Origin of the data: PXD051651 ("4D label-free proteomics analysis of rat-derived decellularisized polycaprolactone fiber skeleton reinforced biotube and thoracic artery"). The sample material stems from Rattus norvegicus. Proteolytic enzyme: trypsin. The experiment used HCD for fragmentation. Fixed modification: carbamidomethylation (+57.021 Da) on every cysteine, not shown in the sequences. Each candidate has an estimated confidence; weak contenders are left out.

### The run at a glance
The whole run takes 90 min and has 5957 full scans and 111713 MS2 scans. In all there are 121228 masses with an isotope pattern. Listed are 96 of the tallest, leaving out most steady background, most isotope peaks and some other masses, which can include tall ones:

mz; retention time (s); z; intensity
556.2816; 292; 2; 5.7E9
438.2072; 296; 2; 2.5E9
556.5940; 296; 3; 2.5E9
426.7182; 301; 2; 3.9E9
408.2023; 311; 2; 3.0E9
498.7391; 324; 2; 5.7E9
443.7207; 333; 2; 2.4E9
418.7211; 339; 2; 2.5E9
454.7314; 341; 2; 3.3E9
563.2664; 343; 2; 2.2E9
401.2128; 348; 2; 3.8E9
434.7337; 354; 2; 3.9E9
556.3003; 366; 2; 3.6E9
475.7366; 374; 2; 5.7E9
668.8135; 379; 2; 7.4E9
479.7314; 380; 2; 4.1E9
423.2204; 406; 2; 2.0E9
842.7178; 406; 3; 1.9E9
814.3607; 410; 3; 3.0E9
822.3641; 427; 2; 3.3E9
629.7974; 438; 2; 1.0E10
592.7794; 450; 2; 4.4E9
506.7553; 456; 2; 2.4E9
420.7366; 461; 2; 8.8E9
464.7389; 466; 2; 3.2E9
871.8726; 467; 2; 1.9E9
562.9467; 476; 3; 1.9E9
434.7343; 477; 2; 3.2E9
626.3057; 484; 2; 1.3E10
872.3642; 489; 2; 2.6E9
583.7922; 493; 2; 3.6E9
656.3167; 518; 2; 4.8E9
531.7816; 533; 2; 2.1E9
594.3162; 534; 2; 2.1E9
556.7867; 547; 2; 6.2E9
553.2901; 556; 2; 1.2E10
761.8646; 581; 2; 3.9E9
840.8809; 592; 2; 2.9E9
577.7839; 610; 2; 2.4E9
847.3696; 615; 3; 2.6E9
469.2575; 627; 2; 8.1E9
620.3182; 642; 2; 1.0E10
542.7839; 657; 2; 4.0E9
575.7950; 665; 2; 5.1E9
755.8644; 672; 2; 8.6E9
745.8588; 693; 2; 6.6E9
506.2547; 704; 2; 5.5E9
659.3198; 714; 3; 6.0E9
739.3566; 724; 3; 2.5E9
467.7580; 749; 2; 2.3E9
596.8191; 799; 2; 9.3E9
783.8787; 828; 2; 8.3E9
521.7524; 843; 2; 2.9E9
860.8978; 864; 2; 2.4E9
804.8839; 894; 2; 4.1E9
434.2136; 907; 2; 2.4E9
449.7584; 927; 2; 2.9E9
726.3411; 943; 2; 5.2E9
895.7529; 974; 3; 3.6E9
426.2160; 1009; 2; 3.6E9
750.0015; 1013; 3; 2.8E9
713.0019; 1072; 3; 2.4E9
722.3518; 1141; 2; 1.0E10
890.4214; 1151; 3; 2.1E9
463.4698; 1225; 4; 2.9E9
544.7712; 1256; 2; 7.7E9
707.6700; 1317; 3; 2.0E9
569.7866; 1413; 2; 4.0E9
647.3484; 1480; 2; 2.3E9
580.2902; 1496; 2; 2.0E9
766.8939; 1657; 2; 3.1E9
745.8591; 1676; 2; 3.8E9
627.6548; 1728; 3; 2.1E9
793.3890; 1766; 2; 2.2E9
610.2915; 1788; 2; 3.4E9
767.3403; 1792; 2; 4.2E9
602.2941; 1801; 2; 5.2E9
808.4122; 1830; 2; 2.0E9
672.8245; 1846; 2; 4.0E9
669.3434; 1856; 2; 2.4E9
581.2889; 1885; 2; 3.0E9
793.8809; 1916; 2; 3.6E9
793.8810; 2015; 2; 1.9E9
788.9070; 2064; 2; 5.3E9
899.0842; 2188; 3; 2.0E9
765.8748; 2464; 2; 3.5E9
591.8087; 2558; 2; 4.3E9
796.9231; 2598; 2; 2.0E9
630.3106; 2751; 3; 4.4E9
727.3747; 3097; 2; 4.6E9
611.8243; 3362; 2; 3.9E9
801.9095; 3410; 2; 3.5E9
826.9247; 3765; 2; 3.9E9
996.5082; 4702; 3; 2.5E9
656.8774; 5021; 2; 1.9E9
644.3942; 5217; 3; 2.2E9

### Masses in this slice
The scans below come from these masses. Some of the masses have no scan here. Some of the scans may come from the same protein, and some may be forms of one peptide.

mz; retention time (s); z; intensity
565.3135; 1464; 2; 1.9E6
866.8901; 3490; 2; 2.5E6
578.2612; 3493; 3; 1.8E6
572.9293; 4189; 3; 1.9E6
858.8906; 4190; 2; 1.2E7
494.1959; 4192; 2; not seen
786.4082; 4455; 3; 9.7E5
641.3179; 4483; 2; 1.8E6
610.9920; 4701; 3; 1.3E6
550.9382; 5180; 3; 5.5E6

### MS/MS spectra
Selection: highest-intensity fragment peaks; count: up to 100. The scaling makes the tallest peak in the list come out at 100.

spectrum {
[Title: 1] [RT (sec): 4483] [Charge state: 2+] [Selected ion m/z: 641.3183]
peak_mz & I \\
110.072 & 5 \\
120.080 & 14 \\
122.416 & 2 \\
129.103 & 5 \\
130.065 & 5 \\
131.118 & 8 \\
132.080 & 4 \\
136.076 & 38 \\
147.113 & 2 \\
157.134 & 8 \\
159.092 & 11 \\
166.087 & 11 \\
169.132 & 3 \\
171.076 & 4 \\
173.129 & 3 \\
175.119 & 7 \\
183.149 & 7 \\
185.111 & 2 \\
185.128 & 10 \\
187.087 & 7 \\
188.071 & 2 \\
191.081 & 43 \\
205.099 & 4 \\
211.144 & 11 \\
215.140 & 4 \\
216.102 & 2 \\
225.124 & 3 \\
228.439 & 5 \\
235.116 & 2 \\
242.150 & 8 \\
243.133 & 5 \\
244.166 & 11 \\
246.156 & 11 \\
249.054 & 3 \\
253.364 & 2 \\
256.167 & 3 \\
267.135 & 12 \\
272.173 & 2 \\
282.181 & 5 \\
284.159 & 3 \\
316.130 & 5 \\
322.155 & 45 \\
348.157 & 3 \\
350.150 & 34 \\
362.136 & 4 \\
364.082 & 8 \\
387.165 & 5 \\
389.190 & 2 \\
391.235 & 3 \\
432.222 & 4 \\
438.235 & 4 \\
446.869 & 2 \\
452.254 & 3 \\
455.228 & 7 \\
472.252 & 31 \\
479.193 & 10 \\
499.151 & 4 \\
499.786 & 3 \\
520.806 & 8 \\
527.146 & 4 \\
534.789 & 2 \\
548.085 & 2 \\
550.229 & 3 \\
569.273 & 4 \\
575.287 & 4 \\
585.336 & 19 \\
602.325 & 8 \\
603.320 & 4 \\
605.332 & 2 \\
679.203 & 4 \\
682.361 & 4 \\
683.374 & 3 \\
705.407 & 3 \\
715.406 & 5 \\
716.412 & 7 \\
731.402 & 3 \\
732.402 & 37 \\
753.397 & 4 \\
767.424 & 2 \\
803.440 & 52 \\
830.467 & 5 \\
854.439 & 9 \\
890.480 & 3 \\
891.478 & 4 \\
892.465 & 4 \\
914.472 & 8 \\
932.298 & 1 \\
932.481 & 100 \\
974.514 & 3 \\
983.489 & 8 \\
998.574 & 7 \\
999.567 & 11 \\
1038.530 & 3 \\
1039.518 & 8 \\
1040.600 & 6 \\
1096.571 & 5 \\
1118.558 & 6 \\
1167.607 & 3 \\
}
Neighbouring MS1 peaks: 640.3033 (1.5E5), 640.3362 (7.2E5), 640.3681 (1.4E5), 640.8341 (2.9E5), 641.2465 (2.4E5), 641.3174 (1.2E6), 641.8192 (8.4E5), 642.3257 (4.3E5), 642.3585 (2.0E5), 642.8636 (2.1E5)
Hits:
* YWEAFLPEAR - very high
Source protein: Sorting nexin-1 (Snx1, Q99N27)
Assignments: 120.080 = imm F; 136.076 = imm Y; 159.092 = imm W; 175.119 = y1; 183.149 = int. LP-28; 211.144 = int. LP; 246.156 = y2; 316.130 = int. WE; 322.155 = a2; 348.157 = int. EAF; 350.150 = b2; 387.165 = int. WEA; 455.228 = y4-17; 472.252 = y4; 479.193 = b3; 550.229 = b4; 585.336 = y5; 732.402 = y6; 803.440 = y7; 914.472 = y8-18; 932.481 = y8; 1118.558 = y9

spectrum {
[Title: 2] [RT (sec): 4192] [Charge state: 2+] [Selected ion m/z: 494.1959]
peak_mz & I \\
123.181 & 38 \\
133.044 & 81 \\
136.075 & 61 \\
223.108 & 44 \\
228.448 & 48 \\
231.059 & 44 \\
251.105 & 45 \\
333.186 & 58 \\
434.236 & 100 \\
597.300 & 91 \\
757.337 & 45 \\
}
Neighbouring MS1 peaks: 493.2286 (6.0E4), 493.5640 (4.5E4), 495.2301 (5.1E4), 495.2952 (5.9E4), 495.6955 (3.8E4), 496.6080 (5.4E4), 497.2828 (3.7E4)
Hits:
* DDCYTSAR - very high
Source protein: Small ribosomal subunit protein uS5 (Rps2, P27952)
Assignments: 133.044 = imm C(cam); 136.075 = imm Y; 231.059 = b2; 333.186 = y3; 434.236 = y4; 597.300 = y5; 757.337 = y6

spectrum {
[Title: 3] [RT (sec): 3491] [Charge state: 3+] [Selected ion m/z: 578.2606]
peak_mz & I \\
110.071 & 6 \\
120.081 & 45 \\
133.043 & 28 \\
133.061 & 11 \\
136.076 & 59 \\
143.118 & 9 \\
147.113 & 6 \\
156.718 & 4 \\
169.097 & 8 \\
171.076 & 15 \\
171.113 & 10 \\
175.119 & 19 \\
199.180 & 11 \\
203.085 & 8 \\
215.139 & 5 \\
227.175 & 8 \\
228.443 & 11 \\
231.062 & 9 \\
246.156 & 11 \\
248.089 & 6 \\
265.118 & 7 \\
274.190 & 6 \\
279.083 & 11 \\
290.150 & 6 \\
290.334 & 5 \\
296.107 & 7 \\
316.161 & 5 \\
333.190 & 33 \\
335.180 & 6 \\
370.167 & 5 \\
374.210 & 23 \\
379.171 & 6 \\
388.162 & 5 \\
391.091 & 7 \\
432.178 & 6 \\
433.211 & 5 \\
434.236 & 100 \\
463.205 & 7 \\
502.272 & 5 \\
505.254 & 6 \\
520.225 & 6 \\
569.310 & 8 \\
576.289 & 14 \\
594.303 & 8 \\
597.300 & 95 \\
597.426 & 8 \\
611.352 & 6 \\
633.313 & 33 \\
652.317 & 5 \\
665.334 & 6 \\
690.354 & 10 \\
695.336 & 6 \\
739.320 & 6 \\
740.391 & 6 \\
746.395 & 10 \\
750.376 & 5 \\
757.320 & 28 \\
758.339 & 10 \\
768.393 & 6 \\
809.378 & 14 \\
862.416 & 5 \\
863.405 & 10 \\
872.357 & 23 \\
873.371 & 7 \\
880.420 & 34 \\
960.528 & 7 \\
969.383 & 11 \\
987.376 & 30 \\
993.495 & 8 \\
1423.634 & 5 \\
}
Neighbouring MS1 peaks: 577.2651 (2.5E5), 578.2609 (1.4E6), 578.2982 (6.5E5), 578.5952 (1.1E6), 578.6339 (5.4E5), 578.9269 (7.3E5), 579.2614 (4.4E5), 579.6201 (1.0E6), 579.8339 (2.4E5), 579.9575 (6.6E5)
Compared with scan 2, this peptide measures about 745.38 Da heavier. The peaks in common include that scan's y3, y4 and y5.
Hits:
* LLM(ox)MAGIDDCYTSAR - high
Source protein: Small ribosomal subunit protein uS5 (Rps2, P27952)
Assignments: 133.043 = imm C(cam); 136.076 = imm Y; 143.118 = int. GI-28; 171.113 = int. GI; 175.119 = y1; 199.180 = a2; 203.085 = int. MA; 227.175 = b2; 231.062 = int. DD; 246.156 = y2; 265.118 = int. YT; 279.083 = int. M(ox)M; 290.150 = y5-18^2+; 316.161 = y3-17; 333.190 = y3; 370.167 = y6-18^2+; 374.210 = b3; 379.171 = y6^2+; 391.091 = int. DDC; 434.236 = y4; 463.205 = int. LM(ox)MA; 505.254 = b4; 569.310 = b6-64; 576.289 = b5; 597.300 = y5; 633.313 = b6; 739.320 = y6-18; 746.395 = b7; 872.357 = y7; 969.383 = y8-18; 987.376 = y8

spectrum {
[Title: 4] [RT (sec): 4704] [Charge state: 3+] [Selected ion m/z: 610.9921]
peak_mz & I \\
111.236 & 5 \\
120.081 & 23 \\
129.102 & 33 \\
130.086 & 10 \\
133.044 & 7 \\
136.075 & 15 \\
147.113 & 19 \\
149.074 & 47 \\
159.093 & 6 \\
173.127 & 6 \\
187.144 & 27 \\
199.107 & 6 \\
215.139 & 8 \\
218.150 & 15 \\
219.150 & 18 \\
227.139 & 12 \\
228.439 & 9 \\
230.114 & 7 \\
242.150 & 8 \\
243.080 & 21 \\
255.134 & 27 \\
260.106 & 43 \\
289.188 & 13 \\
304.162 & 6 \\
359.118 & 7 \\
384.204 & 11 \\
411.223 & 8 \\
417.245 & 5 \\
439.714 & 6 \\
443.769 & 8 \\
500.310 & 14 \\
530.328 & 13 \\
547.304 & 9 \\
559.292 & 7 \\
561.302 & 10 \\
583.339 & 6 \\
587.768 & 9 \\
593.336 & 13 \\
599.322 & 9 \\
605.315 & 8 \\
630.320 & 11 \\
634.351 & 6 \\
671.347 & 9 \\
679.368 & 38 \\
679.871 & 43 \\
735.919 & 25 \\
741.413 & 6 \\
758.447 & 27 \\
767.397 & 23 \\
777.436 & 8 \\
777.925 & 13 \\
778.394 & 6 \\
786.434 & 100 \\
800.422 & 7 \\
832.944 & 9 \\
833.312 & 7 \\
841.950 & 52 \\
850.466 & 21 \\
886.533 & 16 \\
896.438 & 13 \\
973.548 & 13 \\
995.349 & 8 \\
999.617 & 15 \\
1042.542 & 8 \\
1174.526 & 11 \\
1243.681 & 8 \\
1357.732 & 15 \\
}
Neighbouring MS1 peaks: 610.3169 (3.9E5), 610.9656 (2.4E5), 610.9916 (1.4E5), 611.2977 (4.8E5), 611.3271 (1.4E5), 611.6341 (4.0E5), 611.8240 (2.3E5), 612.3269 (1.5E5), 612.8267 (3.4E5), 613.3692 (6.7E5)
Hits:
* MQTINEDLKDILQAAK - very high
Source protein: Activating signal cointegrator 1 complex subunit 3 (Ascc3, F1LPQ2)
Assignments: 129.102 = y1-18; 130.086 = y1-17; 147.113 = y1; 187.144 = int. TI-28; 215.139 = int. TI; 218.150 = y2; 230.114 = int. QT; 242.150 = int. LQ; 243.080 = b2-17; 260.106 = b2; 289.188 = y3; 359.118 = int. NED; 417.245 = y4; 443.769 = y8^2+; 500.310 = y9^2+; 530.328 = y5; 605.315 = p-17^3+; 679.368 = y12^2+; 679.871 = y12^2+ iso1; 735.919 = y13^2+; 741.413 = y7-17; 758.447 = y7; 777.436 = y14-18^2+; 777.925 = y14-17^2+; 786.434 = y14^2+; 841.950 = y15-17^2+; 850.466 = y15^2+; 886.533 = y8; 999.617 = y9; 1243.681 = y11; 1357.732 = y12

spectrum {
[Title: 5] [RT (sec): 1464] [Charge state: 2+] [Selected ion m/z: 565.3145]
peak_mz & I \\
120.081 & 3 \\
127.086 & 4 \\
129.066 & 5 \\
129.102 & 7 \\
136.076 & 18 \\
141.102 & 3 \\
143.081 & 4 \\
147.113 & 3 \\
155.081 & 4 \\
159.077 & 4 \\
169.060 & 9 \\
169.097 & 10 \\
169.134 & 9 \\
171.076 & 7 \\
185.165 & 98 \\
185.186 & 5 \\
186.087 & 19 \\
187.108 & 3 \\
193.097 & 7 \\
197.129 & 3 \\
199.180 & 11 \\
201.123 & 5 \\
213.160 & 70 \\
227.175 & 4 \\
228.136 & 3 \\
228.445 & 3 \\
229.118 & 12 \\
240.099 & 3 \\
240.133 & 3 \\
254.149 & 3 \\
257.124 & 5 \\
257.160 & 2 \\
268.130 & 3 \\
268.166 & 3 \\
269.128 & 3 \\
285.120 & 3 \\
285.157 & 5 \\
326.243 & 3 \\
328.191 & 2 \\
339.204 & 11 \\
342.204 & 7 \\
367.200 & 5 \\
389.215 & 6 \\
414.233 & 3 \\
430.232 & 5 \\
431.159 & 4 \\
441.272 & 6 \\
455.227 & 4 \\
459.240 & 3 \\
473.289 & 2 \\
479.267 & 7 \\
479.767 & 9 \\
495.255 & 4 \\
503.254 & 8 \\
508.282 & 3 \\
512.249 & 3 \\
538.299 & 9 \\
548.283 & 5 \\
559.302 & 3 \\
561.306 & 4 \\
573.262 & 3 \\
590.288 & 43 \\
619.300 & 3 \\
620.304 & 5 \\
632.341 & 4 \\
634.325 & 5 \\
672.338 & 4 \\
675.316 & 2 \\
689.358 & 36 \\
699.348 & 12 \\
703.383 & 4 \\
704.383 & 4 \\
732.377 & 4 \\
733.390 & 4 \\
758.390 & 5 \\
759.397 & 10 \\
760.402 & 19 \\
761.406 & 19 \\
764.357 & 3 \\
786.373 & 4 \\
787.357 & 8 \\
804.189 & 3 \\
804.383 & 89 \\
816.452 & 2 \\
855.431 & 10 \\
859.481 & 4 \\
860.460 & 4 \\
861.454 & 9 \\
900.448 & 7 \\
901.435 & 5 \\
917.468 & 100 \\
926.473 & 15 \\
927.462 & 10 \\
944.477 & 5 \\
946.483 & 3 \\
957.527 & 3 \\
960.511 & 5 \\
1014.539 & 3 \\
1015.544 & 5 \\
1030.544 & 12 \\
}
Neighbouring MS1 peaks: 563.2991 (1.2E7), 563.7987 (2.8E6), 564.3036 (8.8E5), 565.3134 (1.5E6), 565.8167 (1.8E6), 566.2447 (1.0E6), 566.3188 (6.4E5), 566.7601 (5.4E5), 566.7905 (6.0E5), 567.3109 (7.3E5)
Hits:
* VLIDVSNNQK - very high
Source protein: Metalloreductase STEAP4 (Steap4, Q4V8K1)
Assignments: 129.102 = y1-18; 147.113 = y1; 169.097 = int. VS-18; 185.165 = a2; 187.108 = int. VS; 199.180 = int. LI-28; 201.123 = int. ID-28; 213.160 = b2; 227.175 = int. LI; 229.118 = int. ID; 257.160 = y2-18; 326.243 = b3; 342.204 = int. LID; 389.215 = y3; 441.272 = b4; 459.240 = y8^2+; 503.254 = y4; 573.262 = y5-17; 590.288 = y5; 689.358 = y6; 786.373 = y7-18; 787.357 = y7-17; 804.383 = y7; 900.448 = y8-17; 917.468 = y8; 1030.544 = y9

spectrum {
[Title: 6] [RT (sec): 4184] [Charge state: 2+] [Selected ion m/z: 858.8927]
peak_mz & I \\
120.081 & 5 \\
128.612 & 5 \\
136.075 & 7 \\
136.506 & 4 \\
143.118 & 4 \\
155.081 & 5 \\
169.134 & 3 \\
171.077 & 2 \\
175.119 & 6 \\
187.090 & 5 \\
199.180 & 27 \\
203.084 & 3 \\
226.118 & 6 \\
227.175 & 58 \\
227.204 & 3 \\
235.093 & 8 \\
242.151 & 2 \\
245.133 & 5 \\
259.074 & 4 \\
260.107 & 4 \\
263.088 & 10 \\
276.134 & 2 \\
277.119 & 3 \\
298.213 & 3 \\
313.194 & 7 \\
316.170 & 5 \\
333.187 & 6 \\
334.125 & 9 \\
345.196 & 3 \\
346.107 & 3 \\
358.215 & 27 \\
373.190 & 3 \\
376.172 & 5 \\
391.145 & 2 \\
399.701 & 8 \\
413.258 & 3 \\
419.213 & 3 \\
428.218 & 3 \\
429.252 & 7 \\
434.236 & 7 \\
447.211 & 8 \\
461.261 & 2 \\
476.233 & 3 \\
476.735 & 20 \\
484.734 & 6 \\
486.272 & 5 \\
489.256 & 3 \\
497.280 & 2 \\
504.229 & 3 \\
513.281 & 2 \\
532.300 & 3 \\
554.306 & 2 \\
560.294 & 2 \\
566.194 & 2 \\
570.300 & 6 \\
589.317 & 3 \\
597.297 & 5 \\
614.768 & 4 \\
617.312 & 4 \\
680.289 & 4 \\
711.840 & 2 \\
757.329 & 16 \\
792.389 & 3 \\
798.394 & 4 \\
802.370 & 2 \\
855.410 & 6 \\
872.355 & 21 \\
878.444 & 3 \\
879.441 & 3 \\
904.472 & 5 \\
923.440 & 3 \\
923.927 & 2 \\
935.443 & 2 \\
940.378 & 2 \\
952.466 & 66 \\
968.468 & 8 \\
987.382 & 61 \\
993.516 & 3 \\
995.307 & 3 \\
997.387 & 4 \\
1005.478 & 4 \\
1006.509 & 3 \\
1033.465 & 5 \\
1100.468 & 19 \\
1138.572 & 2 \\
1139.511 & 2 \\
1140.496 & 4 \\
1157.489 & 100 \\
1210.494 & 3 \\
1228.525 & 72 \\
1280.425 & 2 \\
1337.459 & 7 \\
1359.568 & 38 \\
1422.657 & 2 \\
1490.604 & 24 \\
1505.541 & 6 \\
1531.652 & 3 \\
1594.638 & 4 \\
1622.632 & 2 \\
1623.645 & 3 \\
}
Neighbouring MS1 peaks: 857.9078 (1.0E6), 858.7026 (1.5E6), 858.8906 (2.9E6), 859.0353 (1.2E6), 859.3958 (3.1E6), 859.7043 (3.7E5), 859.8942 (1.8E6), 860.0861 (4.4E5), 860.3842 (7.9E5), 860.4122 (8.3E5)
Relative to scan 3, this peptide measures about 15.99 Da lighter. The peaks in common include scan 3's b2, y1, y3, y4, y5, y7 and y8. Moved by the same mass: that scan's b3 to 358.215, b4 to 489.256, b5 to 560.294, b6 to 617.312.
Hits:
* LLMMAGIDDCYTSAR - very high
Source protein: Small ribosomal subunit protein uS5 (Rps2, P27952)
Assignments: 136.075 = imm Y; 175.119 = y1; 199.180 = a2; 203.084 = int. MA; 227.175 = b2; 235.093 = int. MM-28; 242.151 = int. AGI; 245.133 = int. LM; 260.107 = int. MAG; 263.088 = int. MM; 333.187 = y3; 334.125 = int. MMA; 358.215 = b3; 373.190 = int. MAGI; 376.172 = int. LMM; 391.145 = int. MMAG; 434.236 = y4; 447.211 = int. LMMA; 461.261 = a4; 489.256 = b4; 532.300 = a5; 560.294 = b5; 589.317 = a6; 597.297 = y5; 614.768 = y11^2+; 617.312 = b6; 680.289 = y12^2+; 757.329 = y6; 872.355 = y7; 987.382 = y8; 1100.468 = y9; 1157.489 = y10; 1228.525 = y11; 1359.568 = y12; 1490.604 = y13

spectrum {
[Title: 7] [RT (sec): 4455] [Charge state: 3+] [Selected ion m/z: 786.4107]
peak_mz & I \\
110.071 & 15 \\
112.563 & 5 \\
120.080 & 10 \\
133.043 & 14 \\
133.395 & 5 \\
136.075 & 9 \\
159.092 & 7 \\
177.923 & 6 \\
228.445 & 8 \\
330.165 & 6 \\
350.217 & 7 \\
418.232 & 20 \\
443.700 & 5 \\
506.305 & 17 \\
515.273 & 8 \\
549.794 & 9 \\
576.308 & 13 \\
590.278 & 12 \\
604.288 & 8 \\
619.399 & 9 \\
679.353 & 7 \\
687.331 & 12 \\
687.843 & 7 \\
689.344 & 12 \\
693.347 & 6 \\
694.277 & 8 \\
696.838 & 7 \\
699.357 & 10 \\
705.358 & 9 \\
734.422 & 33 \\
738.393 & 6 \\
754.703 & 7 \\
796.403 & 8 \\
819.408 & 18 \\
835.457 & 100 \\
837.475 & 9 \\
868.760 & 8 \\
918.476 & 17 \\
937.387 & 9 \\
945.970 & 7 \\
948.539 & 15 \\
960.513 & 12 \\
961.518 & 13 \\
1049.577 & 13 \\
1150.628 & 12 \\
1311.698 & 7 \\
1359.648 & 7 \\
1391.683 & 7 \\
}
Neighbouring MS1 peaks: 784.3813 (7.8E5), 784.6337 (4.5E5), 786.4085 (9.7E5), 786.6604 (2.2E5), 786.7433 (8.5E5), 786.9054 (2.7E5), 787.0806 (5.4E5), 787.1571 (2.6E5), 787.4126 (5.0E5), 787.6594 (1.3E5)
Hits:
* VIHGVIDPESCTTIPYSELVK - high
Source protein: Microtubule-actin crosslinking factor 1 (Macf1, M9MMM9)
Assignments: 110.071 = imm H; 133.043 = imm C(cam); 136.075 = imm Y; 330.165 = int. SEL; 350.217 = b3; 418.232 = y7^2+; 506.305 = b5; 515.273 = b10-18^2+; 590.278 = int. PYSEL; 604.288 = b11^2+; 619.399 = b6; 699.357 = y12^2+; 734.422 = b7; 738.393 = y6; 835.457 = y7; 948.539 = y8; 960.513 = b9; 961.518 = b9 iso1; 1049.577 = y9; 1150.628 = y10; 1391.683 = b13-18

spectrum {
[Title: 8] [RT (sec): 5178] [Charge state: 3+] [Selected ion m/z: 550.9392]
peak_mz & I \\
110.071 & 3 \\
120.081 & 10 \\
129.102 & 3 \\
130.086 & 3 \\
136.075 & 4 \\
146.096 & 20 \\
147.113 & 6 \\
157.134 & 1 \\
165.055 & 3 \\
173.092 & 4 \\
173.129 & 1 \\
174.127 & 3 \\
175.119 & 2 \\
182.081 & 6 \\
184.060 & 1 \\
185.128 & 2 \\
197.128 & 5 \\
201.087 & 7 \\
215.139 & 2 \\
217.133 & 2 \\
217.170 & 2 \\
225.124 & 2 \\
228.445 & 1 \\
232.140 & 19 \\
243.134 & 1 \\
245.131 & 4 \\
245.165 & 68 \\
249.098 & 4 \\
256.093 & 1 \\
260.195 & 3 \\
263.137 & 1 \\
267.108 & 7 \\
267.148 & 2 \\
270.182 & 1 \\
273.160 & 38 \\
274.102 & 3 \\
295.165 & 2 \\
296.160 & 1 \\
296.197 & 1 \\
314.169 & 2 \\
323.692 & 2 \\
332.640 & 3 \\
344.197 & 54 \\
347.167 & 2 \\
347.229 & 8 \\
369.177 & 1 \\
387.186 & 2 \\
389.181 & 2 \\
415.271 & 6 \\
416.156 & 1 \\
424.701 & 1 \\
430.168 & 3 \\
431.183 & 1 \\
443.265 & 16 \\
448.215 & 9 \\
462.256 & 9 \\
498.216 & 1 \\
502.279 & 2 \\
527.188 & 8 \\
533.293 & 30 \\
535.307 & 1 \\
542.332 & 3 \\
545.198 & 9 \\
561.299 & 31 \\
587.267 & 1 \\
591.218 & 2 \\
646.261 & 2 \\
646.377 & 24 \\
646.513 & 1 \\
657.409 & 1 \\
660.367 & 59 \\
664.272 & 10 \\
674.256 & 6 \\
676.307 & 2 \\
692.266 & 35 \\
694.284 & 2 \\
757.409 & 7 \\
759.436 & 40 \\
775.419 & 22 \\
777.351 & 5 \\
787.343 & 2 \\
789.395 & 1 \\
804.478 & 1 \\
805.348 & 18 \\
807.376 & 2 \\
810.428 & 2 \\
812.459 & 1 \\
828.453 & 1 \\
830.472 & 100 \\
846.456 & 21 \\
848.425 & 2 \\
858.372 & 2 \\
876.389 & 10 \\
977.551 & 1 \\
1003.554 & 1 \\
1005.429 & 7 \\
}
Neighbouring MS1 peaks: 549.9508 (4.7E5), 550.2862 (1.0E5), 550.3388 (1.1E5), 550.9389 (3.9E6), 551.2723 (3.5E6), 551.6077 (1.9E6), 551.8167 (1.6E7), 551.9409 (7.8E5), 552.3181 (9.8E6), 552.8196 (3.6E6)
Hits:
* EHYDFLAELADSLK - very high
Source protein: Metalloreductase STEAP4 (Steap4, Q4V8K1)
Assignments: 110.071 = imm H; 120.081 = imm F; 129.102 = y1-18; 130.086 = y1-17; 136.075 = imm Y; 147.113 = y1; 249.098 = b2-18; 256.093 = int. ADS-18; 260.195 = y2; 267.108 = b2; 267.148 = y5^2+; 274.102 = int. ADS; 296.160 = int. LAE-18; 314.169 = int. LAE; 323.692 = y6^2+; 347.229 = y3; 387.186 = int. LADS; 416.156 = int. HYD; 430.168 = b3; 462.256 = y4; 527.188 = b4-18; 533.293 = y5; 545.198 = b4; 646.377 = y6; 664.272 = a5; 674.256 = b5-18; 692.266 = b5; 757.409 = y7-18; 775.419 = y7; 777.351 = a6; 787.343 = b6-18; 805.348 = b6; 846.456 = y8; 858.372 = b7-18; 876.389 = b7; 1005.429 = b8

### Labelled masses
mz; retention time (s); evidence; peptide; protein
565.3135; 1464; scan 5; VLIDVSNNQK; Steap4
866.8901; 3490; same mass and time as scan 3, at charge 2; LLM(ox)MAGIDDCYTSAR; Rps2
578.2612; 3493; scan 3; LLM(ox)MAGIDDCYTSAR; Rps2
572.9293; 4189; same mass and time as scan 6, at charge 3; LLMMAGIDDCYTSAR; Rps2
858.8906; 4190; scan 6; LLMMAGIDDCYTSAR; Rps2
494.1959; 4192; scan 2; DDCYTSAR; Rps2
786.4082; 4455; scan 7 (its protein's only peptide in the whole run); VIHGVIDPESCTTIPYSELVK; Macf1 (rests on one peptide)
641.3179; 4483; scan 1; YWEAFLPEAR; Snx1
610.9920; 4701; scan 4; MQTINEDLKDILQAAK; Ascc3
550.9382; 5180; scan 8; EHYDFLAELADSLK; Steap4

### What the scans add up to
- Scans 2, 3 and 6: 2 peptides of Small ribosomal subunit protein uS5 (Rps2, P27952). These scans cover residues 213-227 of its 293 residues.
- Scans 5 and 8: 2 peptides of Metalloreductase STEAP4 (Steap4, Q4V8K1). These scans cover residues 84-97 and 100-109 of its 470 residues.